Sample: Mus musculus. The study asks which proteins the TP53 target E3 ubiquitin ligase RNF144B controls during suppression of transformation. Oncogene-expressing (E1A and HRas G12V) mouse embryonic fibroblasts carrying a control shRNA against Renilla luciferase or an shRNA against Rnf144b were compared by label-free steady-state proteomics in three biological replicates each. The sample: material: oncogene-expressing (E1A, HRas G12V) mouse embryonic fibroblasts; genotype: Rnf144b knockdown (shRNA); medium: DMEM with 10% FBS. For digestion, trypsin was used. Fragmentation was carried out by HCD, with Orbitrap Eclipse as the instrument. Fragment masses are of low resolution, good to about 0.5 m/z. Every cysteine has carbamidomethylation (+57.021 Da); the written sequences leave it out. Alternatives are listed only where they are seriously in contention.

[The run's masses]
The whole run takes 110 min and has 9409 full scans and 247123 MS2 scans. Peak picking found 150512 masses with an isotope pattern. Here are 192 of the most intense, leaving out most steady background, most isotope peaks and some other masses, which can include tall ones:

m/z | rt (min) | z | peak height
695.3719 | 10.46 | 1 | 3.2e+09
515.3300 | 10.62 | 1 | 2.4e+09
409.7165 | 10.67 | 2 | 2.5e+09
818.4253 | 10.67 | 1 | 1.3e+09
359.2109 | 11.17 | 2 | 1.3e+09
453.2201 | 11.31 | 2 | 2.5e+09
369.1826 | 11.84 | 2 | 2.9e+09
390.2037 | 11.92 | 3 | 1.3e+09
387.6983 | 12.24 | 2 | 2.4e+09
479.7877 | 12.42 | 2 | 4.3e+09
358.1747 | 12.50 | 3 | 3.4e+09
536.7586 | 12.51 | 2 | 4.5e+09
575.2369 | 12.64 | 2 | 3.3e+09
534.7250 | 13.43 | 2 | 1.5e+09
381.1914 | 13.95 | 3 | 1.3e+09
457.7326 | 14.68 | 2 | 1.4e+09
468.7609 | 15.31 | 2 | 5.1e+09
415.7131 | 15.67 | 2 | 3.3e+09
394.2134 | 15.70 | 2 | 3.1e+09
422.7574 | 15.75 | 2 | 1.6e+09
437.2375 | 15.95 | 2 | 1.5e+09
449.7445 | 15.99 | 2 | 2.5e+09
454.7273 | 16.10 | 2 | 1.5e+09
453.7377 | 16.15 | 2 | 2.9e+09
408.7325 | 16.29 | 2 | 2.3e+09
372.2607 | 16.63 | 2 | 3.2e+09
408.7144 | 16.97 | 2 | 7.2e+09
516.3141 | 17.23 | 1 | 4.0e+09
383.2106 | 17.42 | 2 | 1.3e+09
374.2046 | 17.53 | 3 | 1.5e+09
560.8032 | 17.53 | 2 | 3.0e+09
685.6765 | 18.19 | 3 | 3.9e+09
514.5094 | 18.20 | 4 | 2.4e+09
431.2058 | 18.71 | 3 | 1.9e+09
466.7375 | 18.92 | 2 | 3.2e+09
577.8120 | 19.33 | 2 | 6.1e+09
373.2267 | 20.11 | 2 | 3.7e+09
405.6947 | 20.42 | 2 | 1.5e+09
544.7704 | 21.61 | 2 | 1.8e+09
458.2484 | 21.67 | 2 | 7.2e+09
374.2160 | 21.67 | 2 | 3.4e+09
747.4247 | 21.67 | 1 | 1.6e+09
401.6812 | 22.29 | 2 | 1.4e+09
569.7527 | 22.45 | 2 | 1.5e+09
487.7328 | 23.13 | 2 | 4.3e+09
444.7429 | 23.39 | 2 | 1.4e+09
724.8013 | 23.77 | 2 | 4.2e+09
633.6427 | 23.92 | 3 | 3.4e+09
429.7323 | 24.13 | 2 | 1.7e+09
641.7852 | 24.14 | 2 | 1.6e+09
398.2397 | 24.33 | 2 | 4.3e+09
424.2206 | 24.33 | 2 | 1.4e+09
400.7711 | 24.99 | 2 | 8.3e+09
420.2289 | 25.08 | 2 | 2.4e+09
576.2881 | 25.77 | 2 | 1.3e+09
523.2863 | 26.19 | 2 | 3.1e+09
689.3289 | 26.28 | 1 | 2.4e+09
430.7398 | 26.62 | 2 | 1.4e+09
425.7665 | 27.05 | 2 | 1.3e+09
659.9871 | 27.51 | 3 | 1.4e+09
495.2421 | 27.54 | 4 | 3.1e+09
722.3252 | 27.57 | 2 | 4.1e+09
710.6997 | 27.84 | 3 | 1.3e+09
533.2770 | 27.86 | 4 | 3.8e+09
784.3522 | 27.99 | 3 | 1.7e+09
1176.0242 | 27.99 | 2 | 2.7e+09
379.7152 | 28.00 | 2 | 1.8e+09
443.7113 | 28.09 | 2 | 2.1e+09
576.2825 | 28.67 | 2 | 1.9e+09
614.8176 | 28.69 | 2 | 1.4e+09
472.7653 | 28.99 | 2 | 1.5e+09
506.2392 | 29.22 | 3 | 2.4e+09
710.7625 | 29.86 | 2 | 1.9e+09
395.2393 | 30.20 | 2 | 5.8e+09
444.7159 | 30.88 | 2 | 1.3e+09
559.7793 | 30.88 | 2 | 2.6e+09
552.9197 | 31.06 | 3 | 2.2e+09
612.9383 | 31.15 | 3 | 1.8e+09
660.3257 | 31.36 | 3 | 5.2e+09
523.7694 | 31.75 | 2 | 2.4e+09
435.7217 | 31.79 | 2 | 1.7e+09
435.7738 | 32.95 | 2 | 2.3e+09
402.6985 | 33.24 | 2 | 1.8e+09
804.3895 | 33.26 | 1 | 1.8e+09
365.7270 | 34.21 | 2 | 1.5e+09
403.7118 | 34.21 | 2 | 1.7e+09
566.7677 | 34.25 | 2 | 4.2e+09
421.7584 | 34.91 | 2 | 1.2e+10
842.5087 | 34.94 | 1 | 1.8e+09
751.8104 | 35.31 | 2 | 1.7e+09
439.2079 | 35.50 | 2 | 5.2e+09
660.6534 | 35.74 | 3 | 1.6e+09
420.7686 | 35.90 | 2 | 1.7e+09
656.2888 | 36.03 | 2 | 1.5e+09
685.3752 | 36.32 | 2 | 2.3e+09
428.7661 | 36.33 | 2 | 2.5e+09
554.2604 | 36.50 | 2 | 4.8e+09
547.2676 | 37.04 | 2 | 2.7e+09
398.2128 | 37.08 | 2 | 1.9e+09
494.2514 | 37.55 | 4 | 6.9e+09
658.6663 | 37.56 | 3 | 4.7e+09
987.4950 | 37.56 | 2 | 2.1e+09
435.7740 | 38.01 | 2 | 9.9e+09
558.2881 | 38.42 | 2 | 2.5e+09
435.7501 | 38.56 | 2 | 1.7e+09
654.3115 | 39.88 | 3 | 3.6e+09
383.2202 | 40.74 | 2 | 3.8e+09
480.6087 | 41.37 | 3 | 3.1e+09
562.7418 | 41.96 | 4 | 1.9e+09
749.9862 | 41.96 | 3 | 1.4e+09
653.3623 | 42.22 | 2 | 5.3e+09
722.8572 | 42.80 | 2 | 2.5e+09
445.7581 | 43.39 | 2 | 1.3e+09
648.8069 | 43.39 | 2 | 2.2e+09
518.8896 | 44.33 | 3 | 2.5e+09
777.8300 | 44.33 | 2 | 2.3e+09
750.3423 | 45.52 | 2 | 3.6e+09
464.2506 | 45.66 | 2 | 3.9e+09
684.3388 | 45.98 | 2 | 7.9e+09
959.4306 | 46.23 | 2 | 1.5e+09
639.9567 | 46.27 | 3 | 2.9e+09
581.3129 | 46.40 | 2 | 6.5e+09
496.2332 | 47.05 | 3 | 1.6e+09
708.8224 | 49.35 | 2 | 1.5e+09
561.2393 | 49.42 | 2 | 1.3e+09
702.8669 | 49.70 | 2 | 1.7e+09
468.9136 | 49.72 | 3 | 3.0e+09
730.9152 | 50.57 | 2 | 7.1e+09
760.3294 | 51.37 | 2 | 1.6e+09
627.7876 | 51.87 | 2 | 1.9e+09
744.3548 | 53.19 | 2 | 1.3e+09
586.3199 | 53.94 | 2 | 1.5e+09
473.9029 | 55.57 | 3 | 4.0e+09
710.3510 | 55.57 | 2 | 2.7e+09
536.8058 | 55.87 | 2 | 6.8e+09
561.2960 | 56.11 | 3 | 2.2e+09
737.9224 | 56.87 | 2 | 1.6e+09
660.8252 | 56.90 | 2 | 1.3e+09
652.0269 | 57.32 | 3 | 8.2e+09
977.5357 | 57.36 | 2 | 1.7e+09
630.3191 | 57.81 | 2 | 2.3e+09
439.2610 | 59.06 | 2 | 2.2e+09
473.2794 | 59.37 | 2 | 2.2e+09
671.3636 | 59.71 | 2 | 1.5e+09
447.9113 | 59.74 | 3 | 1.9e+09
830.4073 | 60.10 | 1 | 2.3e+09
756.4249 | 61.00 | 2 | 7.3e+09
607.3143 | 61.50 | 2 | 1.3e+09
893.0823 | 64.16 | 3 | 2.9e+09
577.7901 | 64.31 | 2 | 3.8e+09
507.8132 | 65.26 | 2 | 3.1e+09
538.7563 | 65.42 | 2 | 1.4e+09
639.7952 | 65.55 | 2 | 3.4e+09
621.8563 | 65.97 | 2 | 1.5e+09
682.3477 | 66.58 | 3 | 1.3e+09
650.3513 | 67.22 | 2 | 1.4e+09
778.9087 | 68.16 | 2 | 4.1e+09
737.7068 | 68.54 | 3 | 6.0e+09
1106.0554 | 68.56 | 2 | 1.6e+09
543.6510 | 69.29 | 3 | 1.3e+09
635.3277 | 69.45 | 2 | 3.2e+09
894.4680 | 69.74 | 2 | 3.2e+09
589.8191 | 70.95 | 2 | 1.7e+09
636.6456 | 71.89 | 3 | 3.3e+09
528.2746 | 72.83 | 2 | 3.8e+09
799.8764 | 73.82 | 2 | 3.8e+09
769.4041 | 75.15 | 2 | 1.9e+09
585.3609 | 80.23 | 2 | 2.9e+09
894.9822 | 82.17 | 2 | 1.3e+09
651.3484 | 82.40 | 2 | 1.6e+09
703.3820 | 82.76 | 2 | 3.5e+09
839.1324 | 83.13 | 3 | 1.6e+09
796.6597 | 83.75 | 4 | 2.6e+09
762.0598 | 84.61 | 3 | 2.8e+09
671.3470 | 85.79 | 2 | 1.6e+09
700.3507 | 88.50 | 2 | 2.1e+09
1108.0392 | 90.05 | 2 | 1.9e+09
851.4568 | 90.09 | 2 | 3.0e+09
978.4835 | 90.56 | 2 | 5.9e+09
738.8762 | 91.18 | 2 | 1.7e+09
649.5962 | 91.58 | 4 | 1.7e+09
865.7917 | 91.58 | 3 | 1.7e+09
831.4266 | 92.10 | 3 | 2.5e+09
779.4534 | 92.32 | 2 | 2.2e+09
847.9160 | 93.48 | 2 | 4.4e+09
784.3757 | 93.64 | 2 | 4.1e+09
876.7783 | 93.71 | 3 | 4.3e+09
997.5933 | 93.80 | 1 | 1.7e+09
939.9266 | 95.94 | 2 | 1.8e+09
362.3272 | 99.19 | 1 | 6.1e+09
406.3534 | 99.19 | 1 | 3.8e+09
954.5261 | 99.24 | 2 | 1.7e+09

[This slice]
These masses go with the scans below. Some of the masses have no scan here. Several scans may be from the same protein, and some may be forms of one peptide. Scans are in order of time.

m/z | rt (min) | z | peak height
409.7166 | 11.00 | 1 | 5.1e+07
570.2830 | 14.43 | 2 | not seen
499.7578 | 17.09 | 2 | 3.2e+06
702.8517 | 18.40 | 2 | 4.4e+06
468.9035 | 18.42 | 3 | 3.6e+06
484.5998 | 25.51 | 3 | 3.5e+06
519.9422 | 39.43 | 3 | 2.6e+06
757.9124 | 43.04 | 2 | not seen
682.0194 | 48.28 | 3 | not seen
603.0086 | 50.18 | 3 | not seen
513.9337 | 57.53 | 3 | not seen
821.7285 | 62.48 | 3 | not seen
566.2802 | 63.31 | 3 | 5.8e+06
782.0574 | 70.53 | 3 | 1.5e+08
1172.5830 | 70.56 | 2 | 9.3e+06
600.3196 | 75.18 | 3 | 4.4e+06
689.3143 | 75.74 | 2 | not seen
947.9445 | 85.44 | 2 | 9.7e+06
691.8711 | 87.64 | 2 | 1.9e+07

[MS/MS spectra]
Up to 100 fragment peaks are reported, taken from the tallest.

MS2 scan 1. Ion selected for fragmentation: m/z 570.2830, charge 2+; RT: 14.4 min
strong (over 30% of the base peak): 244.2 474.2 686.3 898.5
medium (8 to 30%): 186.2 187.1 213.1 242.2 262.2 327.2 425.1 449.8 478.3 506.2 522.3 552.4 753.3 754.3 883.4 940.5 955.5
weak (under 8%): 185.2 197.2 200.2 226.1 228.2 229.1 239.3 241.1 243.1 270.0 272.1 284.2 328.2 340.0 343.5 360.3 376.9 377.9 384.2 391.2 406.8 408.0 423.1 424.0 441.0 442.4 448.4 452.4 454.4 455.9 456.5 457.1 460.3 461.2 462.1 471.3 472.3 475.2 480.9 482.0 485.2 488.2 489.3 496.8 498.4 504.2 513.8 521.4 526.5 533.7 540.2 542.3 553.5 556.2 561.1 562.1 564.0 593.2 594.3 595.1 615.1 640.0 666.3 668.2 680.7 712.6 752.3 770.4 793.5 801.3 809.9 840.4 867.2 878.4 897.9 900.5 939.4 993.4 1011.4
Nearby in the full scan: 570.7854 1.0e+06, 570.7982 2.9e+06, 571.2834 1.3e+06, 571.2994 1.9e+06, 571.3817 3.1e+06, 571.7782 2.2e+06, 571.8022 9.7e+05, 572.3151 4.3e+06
Likeliest peptide: LKPDPDPDDK (near certain)
Protein: PSME3-interacting protein (Psme3ip1, Q91WE2)
Assigned peaks: 242.2 [b2], 244.2 [y2-18], 262.2 [y2], 449.8 [y8^2+], 454.4 [b4], 474.2 [y4], 475.2 [y4 iso1], 666.3 [b6], 686.3 [y6], 801.3 [y7], 878.4 [b8], 898.5 [y8], 993.4 [b9]

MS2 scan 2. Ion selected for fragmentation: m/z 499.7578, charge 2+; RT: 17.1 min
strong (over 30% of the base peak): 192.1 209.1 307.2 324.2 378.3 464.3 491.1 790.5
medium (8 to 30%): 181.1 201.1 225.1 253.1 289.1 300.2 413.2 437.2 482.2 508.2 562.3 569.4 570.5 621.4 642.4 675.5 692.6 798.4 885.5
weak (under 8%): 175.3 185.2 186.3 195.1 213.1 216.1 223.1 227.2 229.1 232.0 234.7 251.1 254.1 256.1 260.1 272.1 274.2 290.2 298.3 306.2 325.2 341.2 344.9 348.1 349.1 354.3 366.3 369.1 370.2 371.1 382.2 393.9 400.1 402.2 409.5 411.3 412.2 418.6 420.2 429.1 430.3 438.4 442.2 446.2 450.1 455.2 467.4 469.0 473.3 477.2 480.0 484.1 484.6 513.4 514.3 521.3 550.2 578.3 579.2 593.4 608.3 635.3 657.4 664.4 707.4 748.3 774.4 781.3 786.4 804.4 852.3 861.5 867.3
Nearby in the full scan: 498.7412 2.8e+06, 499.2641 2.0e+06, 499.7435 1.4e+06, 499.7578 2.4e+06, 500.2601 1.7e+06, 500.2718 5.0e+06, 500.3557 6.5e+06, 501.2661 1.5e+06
Likeliest peptide: AHDLALACK (near certain)
Protein: Hsc70-interacting protein (St13, Q99L47)
Assigned peaks: 181.1 [a2], 209.1 [b2], 289.1 [y2-18], 306.2 [b3-18], 307.2 [y2], 324.2 [b3], 378.3 [y3], 437.2 [b4], 438.4 [b4 iso1], 464.3 [y8^2+], 491.1 [prec-18^2+], 508.2 [b5], 562.3 [y5], 621.4 [b6], 675.5 [y6], 692.6 [b7], 790.5 [y7]

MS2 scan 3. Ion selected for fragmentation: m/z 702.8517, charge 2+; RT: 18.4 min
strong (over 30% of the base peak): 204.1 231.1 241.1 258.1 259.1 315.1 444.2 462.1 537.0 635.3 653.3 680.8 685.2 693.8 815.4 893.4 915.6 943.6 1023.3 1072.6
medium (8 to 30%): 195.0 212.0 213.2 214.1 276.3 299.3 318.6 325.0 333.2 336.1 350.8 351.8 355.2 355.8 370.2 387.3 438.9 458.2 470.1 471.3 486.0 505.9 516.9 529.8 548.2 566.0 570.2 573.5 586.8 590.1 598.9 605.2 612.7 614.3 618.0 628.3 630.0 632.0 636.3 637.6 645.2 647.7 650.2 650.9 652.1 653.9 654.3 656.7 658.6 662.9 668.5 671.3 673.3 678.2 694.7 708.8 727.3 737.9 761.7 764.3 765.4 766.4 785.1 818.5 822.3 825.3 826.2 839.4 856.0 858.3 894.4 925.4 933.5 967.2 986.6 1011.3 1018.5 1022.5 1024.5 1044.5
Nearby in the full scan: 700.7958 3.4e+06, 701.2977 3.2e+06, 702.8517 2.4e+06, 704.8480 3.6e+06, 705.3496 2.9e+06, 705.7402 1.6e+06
Likeliest peptide: TREVTDLQEEGK (near certain)
Protein: Beta-parvin (Parvb, Q9ES46)
Assigned peaks: 204.1 [y2], 241.1 [b2-17], 258.1 [b2], 333.2 [y3], 370.2 [b3-17], 387.3 [b3], 458.2 [a4], 462.1 [y4], 537.0 [b9^2+], 570.2 [b5-17], 590.1 [y5], 693.8 [prec-18^2+], 815.4 [b7], 818.5 [y7], 943.6 [b8], 1018.5 [y9], 1072.6 [b9]

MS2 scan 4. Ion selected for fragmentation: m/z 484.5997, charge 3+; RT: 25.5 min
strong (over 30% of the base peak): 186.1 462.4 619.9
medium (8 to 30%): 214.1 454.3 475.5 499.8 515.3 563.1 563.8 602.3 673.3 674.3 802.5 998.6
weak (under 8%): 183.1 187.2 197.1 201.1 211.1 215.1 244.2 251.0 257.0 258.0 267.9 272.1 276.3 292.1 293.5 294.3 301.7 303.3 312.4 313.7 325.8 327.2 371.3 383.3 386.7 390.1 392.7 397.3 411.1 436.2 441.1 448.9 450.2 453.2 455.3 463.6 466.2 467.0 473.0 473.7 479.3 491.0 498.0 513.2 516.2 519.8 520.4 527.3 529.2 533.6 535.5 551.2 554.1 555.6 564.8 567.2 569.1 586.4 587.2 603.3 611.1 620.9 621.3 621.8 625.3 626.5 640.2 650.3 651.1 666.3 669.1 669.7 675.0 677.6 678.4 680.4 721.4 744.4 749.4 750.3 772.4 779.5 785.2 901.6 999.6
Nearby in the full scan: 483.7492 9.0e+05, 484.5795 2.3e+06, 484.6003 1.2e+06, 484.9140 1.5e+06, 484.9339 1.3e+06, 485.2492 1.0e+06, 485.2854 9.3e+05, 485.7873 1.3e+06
Likeliest peptide: PLTAAPVEASPDRK (near certain)
Protein: Rab11 family-interacting protein 5 (Rab11fip5, Q8R361)
Assigned peaks: 211.1 [b2], 303.3 [y2], 383.3 [b4], 436.2 [b5-18], 454.3 [b5], 455.3 [b5 iso1], 499.8 [y9^2+], 515.3 [y4], 516.2 [y4 iso1], 602.3 [y5], 603.3 [y5 iso1], 650.3 [b7], 651.1 [b7 iso1], 673.3 [y6], 779.5 [b8], 802.5 [y7], 901.6 [y8], 998.6 [y9], 999.6 [y9 iso1]

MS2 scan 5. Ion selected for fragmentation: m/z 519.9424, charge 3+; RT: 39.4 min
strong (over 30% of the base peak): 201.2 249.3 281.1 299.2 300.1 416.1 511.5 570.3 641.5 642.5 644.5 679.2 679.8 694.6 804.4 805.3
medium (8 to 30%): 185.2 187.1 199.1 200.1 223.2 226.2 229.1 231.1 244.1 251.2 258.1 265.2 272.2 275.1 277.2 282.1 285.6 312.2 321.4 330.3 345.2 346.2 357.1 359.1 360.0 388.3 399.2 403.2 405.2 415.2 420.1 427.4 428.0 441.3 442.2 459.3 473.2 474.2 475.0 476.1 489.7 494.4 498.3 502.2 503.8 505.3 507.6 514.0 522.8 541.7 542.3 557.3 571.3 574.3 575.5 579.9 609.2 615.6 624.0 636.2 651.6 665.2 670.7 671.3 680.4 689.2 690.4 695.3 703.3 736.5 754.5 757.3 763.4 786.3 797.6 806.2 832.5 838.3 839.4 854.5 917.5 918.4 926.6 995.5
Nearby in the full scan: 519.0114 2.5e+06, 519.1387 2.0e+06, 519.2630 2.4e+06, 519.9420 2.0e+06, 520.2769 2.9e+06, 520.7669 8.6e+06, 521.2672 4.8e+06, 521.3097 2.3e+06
Likeliest peptide: KGAAIEALN(deam)DGELQK (near certain)
Protein: Hsc70-interacting protein (St13, Q99L47)
Assigned peaks: 275.1 [y2], 321.4 [b7^2+], 388.3 [y3], 441.3 [b5], 459.3 [y8^2+], 570.3 [b6], 571.3 [b6 iso1], 574.3 [y5], 575.5 [y5 iso1], 641.5 [b7], 651.6 [y12^2+], 689.2 [y6], 754.5 [b8], 804.4 [y7], 805.3 [y7 iso1], 917.5 [y8]

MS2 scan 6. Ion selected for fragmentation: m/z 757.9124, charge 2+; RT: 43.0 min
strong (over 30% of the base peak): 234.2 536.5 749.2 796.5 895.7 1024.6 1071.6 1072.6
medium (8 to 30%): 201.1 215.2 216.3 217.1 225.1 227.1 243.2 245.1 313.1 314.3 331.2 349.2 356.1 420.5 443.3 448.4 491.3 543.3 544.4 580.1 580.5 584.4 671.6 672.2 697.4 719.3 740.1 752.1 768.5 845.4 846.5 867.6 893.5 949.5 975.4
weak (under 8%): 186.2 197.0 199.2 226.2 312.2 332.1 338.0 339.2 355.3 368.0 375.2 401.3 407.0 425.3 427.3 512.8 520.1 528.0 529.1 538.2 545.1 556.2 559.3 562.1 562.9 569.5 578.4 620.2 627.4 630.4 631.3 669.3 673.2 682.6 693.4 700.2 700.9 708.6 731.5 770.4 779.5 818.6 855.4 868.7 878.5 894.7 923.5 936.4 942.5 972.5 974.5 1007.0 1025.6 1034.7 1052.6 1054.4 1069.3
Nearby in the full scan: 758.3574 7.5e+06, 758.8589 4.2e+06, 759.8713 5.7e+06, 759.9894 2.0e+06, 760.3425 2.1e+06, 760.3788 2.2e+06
Likeliest peptide: RLAQDLVVEAADSK (near certain)
Protein: Dystonin (Dst, Q91ZU6)
Assigned peaks: 234.2 [y2], 331.2 [y3-18], 349.2 [y3], 448.4 [b8^2+], 491.3 [y5], 584.4 [b5], 697.4 [b6], 719.3 [y7], 749.2 [prec-18^2+], 768.5 [a7], 779.5 [b7-17], 796.5 [b7], 867.6 [a8], 878.5 [b8-17], 895.7 [b8], 1024.6 [b9], 1025.6 [b9 iso1]

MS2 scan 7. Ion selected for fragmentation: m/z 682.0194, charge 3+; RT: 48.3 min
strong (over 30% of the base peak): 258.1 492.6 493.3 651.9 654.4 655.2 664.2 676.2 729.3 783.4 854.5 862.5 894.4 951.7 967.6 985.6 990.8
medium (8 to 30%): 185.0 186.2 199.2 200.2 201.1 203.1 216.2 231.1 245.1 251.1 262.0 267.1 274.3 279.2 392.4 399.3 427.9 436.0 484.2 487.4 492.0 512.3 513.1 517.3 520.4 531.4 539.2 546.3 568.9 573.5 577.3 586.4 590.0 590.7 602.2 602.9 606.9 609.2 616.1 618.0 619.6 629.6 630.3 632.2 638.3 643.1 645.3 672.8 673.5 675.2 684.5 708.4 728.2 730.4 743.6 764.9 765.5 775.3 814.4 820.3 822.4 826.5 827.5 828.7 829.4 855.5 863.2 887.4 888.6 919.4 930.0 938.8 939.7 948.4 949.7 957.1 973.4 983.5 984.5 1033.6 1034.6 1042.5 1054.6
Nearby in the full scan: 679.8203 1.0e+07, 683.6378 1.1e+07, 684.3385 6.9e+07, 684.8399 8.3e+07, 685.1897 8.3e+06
Likeliest peptide: RAVVLDEAISQSTQFHDK (near certain)
Protein: Dystonin (Dst, Q91ZU6)
Assigned peaks: 200.2 [y3^2+ or a2], 392.4 [b7^2+], 399.3 [y3], 427.9 [b8^2+], 539.2 [y9^2+], 546.3 [y4], 654.4 [b6], 676.2 [prec-18^3+], 765.5 [b7-18], 775.3 [y6], 783.4 [b7], 854.5 [b8], 855.5 [b8 iso1], 862.5 [y7], 949.7 [b17^2+], 967.6 [b9], 1054.6 [b10]

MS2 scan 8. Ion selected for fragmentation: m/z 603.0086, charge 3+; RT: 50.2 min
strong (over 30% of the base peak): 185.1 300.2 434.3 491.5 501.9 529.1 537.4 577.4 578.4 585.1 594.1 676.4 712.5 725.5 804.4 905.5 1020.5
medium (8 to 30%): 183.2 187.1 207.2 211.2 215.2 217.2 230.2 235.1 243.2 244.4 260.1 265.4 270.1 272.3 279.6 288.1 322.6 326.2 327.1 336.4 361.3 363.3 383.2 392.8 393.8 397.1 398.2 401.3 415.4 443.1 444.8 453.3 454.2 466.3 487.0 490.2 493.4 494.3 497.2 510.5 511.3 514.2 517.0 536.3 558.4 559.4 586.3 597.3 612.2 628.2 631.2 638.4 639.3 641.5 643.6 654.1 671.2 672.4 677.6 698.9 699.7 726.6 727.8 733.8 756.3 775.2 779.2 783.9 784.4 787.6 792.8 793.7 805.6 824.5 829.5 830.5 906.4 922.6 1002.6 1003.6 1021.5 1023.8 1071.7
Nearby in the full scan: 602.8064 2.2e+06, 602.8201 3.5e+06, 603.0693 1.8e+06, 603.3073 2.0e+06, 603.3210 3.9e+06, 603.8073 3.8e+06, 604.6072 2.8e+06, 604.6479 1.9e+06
Likeliest peptide: RTYHILTPLPPEELK (near certain)
Protein: Polynucleotide 5'-hydroxyl-kinase NOL9 (Nol9, Q3TZX8)
Assigned peaks: 230.2 [a2], 260.1 [y2], 336.4 [b5^2+], 434.3 [b7-18^2+], 558.4 [b4], 712.5 [y6], 784.4 [b6], 922.6 [y8], 1023.8 [y9]

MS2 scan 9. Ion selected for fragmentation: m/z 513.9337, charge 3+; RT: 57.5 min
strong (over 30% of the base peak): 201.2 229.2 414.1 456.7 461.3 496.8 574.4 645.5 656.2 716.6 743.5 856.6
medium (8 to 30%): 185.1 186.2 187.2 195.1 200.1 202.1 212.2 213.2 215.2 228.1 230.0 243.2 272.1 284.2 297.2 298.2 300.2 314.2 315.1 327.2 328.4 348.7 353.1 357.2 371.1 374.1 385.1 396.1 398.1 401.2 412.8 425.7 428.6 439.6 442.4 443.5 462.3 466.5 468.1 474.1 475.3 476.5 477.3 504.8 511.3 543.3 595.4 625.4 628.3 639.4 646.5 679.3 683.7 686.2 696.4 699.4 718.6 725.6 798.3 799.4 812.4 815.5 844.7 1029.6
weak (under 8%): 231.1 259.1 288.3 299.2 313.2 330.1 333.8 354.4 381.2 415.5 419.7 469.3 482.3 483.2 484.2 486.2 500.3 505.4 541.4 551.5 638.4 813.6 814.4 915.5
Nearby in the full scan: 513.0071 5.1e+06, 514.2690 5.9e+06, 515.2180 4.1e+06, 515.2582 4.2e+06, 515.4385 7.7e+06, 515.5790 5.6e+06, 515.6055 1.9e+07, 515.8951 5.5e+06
Likeliest peptide: DNPALNAQAALSQAR (near certain)
Protein: Protein ZNRD2 (Znrd2, P56873)
Assigned peaks: 212.2 [b2-18], 229.2 [y2-17], 327.2 [b3], 348.7 [b7^2+], 381.2 [b4-17], 412.8 [b8^2+], 461.3 [y4], 462.3 [y4 iso1], 511.3 [b5], 574.4 [y5], 625.4 [b6], 645.5 [y6], 646.5 [y6 iso1], 656.2 [y13^2+], 683.7 [b14^2+], 696.4 [b7], 716.6 [y7], 915.5 [y9], 1029.6 [y10]

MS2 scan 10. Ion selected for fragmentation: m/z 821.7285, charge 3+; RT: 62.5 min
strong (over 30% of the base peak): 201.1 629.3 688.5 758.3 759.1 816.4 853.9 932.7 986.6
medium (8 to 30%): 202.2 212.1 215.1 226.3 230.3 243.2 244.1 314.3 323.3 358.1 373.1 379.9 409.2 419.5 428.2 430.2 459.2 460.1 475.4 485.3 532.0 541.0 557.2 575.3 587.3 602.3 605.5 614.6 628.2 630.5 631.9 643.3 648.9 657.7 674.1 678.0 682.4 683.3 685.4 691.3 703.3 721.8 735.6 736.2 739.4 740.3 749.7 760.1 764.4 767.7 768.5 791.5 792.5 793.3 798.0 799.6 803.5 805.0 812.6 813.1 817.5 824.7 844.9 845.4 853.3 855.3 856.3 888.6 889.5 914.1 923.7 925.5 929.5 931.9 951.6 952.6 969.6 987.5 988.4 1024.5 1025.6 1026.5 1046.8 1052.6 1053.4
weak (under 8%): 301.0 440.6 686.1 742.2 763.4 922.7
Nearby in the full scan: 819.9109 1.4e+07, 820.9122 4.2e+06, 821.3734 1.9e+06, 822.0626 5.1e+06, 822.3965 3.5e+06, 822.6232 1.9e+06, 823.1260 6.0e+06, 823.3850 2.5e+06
Likeliest peptide: ERGWNDPPQFSYGLQTQTGGPK (near certain)
Protein: Steroid receptor RNA activator 1 (Sra1, Q80VJ2)
Assigned peaks: 244.1 [y2], 301.0 [y3], 358.1 [y4], 459.2 [y5], 541.0 [b9^2+], 575.3 [y11^2+], 587.3 [y6], 643.3 [b5], 688.5 [y7], 739.4 [b12^2+], 758.3 [b6], 759.1 [b6 iso1], 805.0 [y15^2+], 816.4 [y8], 817.5 [y8 iso1], 853.9 [y16^2+], 855.3 [b7], 856.3 [b7 iso1], 888.6 [b15^2+], 929.5 [y9], 986.6 [y10], 987.5 [y10 iso1]

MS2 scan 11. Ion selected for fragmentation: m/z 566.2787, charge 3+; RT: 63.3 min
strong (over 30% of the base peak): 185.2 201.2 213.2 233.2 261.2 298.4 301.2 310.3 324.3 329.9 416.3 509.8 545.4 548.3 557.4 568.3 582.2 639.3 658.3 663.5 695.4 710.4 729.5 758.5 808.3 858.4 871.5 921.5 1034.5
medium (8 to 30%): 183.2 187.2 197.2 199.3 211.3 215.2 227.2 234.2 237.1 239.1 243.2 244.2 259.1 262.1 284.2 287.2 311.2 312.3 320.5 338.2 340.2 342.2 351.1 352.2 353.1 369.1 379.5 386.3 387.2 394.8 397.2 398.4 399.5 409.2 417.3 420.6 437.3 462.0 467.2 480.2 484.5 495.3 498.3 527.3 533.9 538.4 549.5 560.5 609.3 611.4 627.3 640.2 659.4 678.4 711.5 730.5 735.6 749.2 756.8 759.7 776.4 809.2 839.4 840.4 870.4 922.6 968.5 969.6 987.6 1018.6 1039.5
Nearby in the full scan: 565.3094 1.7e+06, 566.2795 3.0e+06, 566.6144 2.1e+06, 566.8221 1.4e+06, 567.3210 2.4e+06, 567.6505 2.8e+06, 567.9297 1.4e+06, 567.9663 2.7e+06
Likeliest peptide: VLEPEAAEEALEN(deam)GPK (near certain)
Protein: Golgi resident protein GCP60 (Acbd3, Q8BMP6)
Assigned peaks: 185.2 [a2], 213.2 [b2], 244.2 [y2], 284.2 [y3-17], 301.2 [y3], 329.9 [y6^2+], 342.2 [b3], 416.3 [y4], 417.3 [y4 iso1], 545.4 [y5], 568.3 [b5], 611.4 [a6], 639.3 [b6], 640.2 [b6 iso1], 658.3 [y6], 659.4 [y6 iso1], 678.4 [y13^2+], 710.4 [b7], 729.5 [y7], 730.5 [y7 iso1], 839.4 [b8], 858.4 [y8], 968.5 [b9], 969.6 [b9 iso1], 987.6 [y9], 1039.5 [b10]

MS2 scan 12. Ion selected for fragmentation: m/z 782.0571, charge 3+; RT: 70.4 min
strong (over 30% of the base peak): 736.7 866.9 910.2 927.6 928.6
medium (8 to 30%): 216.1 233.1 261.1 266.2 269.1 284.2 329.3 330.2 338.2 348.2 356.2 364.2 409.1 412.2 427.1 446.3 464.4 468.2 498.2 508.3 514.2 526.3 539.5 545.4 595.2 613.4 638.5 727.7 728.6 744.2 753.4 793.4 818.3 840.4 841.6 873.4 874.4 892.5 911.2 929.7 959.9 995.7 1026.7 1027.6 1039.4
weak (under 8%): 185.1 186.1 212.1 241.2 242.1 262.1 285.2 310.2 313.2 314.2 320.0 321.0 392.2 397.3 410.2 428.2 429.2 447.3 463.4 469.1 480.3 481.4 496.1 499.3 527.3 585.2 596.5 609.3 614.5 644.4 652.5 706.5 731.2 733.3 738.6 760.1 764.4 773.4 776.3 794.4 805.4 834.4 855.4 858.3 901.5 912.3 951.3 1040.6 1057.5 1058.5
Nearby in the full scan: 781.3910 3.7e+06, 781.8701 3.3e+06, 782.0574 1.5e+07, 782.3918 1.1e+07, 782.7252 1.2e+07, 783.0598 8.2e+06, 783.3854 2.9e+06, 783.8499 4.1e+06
Likeliest peptide: GGPGSAVSPYPSFNVSSDVAALHK (near certain)
Protein: Annexin A1 (Anxa1, P10107)
Assigned peaks: 212.1 [b3], 266.2 [y2-18], 269.1 [b4], 284.2 [y2], 338.2 [b5-18], 356.2 [b5], 397.3 [y3], 409.1 [b6-18], 410.2 [b6-18 iso1], 427.1 [b6], 428.2 [b6 iso1], 464.4 [y9^2+], 468.2 [y4], 508.3 [b7-18], 526.3 [b7], 527.3 [b7 iso1], 539.5 [y5], 613.4 [b8], 614.5 [b8 iso1], 638.5 [y6], 644.4 [y12^2+], 736.7 [y14^2+], 753.4 [y7], 818.3 [y15^2+], 840.4 [y8], 841.6 [y8 iso1], 866.9 [y16^2+], 873.4 [b10], 874.4 [b10 iso1], 910.2 [y17^2+], 927.6 [y9], 928.6 [y9 iso1], 959.9 [y18^2+], 1026.7 [y10], 1027.6 [y10 iso1], 1057.5 [b12], 1058.5 [b12 iso1]

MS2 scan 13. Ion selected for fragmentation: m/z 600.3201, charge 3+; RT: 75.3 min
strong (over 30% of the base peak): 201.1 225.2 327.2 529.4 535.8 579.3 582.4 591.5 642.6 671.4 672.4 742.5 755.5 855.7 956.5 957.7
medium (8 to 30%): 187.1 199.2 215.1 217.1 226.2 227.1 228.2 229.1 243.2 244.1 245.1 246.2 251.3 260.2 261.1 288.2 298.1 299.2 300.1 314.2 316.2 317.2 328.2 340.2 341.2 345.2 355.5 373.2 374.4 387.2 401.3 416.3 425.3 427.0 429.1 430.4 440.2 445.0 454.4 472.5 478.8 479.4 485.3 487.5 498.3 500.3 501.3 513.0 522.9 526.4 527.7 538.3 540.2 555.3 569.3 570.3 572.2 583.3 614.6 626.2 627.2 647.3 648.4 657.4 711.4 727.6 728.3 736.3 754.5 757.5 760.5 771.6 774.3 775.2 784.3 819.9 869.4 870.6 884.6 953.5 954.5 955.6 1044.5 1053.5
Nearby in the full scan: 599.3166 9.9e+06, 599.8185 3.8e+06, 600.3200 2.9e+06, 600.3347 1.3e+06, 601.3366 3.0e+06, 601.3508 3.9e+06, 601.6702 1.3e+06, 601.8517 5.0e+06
Likeliest peptide: DIVQWLNASSGVKPER (near certain)
Protein: Rapamycin-insensitive companion of mTOR (Rictor, Q6QI06)
Assigned peaks: 201.1 [a2], 401.3 [y3], 430.4 [y8^2+], 522.9 [y10^2+], 529.4 [y4], 579.3 [y11^2+], 642.6 [b5], 672.4 [y12^2+], 755.5 [b6], 869.4 [b7], 1044.5 [y10]

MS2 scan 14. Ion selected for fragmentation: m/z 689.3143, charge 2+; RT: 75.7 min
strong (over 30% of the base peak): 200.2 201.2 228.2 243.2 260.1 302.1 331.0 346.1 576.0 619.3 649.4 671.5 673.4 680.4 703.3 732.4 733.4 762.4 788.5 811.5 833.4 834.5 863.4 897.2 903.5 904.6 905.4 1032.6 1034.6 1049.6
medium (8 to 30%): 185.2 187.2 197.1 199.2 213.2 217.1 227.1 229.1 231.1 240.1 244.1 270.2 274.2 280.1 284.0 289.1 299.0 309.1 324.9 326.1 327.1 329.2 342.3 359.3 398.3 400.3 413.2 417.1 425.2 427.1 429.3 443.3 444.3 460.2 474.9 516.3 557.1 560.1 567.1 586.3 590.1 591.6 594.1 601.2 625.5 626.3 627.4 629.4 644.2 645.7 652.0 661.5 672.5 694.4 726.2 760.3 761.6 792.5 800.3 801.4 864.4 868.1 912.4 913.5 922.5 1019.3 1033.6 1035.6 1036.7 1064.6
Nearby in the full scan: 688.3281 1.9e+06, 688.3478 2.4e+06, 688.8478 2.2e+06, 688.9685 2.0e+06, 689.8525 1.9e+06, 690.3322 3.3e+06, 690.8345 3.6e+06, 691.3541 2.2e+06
Likeliest peptide: (ac)-MDGEDDSNLVIK (near certain)
Protein: PSME3-interacting protein (Psme3ip1, Q91WE2)
Assigned peaks: 260.1 [y2], 289.1 [b2], 342.3 [y3-17], 346.1 [b3], 359.3 [y3], 586.3 [y5], 590.1 [b5], 673.4 [y6], 680.4 [prec-18^2+], 788.5 [y7], 903.5 [y8], 904.6 [y8 iso1], 1019.3 [b9], 1032.6 [y9], 1033.6 [y9 iso1]

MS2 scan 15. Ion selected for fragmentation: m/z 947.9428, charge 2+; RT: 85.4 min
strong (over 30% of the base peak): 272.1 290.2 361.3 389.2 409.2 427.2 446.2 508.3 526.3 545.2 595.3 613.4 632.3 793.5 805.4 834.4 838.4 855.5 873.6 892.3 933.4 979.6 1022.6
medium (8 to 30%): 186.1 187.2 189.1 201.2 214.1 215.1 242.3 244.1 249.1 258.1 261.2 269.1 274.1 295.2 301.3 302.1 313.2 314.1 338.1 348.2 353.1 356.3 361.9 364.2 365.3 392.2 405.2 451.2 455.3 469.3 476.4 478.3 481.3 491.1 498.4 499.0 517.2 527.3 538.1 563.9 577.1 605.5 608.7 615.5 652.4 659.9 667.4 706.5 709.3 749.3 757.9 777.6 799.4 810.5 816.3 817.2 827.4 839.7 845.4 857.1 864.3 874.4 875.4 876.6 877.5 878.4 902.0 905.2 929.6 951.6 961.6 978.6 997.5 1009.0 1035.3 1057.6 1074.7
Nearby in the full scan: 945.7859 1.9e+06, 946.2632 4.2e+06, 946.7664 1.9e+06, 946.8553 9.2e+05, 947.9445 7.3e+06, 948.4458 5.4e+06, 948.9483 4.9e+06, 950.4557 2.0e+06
Compared with scan 12, the neutral mass is about 449.28 Da lighter. Recurring here: that scan's b4, b5, b6, b7, b8, b10 and b12. Shifted by that mass: that scan's y6 to 189.1 (y2 here), y9 to 478.3 (y5 here).
Likeliest peptide: GGPGSAVSPYPSFNVSSDVA (near certain)
Protein: Annexin A1 (Anxa1, P10107)
Assigned peaks: 189.1 [y2], 269.1 [b4], 338.1 [b5-18], 356.3 [b5], 409.2 [b6-18], 427.2 [b6], 478.3 [y5], 498.4 [a7], 508.3 [b7-18], 526.3 [b7], 527.3 [b7 iso1], 595.3 [b8-18], 613.4 [b8], 838.4 [y8], 855.5 [b10-18], 873.6 [b10], 874.4 [b10 iso1], 1022.6 [y10], 1057.6 [b12]

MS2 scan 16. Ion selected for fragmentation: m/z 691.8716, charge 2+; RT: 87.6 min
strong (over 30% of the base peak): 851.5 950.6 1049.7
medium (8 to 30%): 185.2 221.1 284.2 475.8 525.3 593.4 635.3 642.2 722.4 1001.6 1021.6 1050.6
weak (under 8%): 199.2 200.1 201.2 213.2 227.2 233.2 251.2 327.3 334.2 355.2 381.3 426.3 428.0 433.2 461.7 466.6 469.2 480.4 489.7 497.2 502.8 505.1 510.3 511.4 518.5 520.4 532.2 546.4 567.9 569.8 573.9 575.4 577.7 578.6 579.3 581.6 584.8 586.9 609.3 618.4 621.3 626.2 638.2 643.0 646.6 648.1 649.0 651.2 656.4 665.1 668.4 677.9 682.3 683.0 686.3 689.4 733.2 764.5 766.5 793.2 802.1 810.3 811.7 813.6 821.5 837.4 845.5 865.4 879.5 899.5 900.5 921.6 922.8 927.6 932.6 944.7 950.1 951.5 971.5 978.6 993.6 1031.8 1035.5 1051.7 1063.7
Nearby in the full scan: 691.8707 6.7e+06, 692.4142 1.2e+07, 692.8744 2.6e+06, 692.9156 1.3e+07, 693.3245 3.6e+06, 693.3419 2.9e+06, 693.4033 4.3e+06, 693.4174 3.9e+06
Likeliest peptide: ALTGHLEEVVLAM (near certain)
Protein: Annexin A1 (Anxa1, P10107)
Assigned peaks: 185.2 [b2], 221.1 [y2], 334.2 [y3], 433.2 [y4], 475.8 [b9^2+], 480.4 [b5], 525.3 [b10^2+], 532.2 [y5], 575.4 [b6-18], 593.4 [b6], 722.4 [b7], 851.5 [b8], 950.6 [b9], 951.5 [b9 iso1], 1021.6 [a10], 1049.7 [b10], 1050.6 [b10 iso1]

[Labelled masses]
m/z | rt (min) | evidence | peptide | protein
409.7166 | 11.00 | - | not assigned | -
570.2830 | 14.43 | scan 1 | LKPDPDPDDK | Psme3ip1
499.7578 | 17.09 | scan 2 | AHDLALACK | St13
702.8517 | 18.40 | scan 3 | TREVTDLQEEGK | Parvb
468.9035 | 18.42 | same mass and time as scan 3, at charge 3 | TREVTDLQEEGK | Parvb
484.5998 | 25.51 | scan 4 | PLTAAPVEASPDRK | Rab11fip5
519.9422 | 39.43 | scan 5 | KGAAIEALN(deam)DGELQK | St13
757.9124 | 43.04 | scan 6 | RLAQDLVVEAADSK | Dst
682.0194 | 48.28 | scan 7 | RAVVLDEAISQSTQFHDK | Dst
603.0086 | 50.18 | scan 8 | RTYHILTPLPPEELK | Nol9
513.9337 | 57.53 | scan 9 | DNPALNAQAALSQAR | Znrd2
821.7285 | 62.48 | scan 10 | ERGWNDPPQFSYGLQTQTGGPK | Sra1
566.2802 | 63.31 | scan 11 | VLEPEAAEEALEN(deam)GPK | Acbd3
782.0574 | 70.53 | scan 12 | GGPGSAVSPYPSFNVSSDVAALHK | Anxa1
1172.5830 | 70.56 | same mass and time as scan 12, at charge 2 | GGPGSAVSPYPSFNVSSDVAALHK | Anxa1
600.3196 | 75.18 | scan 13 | DIVQWLNASSGVKPER | Rictor
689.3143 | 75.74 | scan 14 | (ac)-MDGEDDSNLVIK | Psme3ip1
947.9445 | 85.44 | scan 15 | GGPGSAVSPYPSFNVSSDVA | Anxa1
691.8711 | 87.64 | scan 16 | ALTGHLEEVVLAM | Anxa1

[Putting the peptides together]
- Scans 1 and 14: 2 peptides of PSME3-interacting protein (Psme3ip1, Q91WE2). These scans cover residues 1-12 and 170-179 of its 254 residues.
- Scans 2 and 5: 2 peptides of Hsc70-interacting protein (St13, Q99L47). These scans cover residues 117-131 and 201-209 of its 371 residues.
- Scans 6 and 7: 2 peptides of Dystonin (Dst, Q91ZU6). These scans cover residues 5054-5067 and 5858-5875 of its 7393 residues.
- Scans 12, 15 and 16: 3 peptides of Annexin A1 (Anxa1, P10107). These scans cover residues 30-53 and 99-111 of its 346 residues.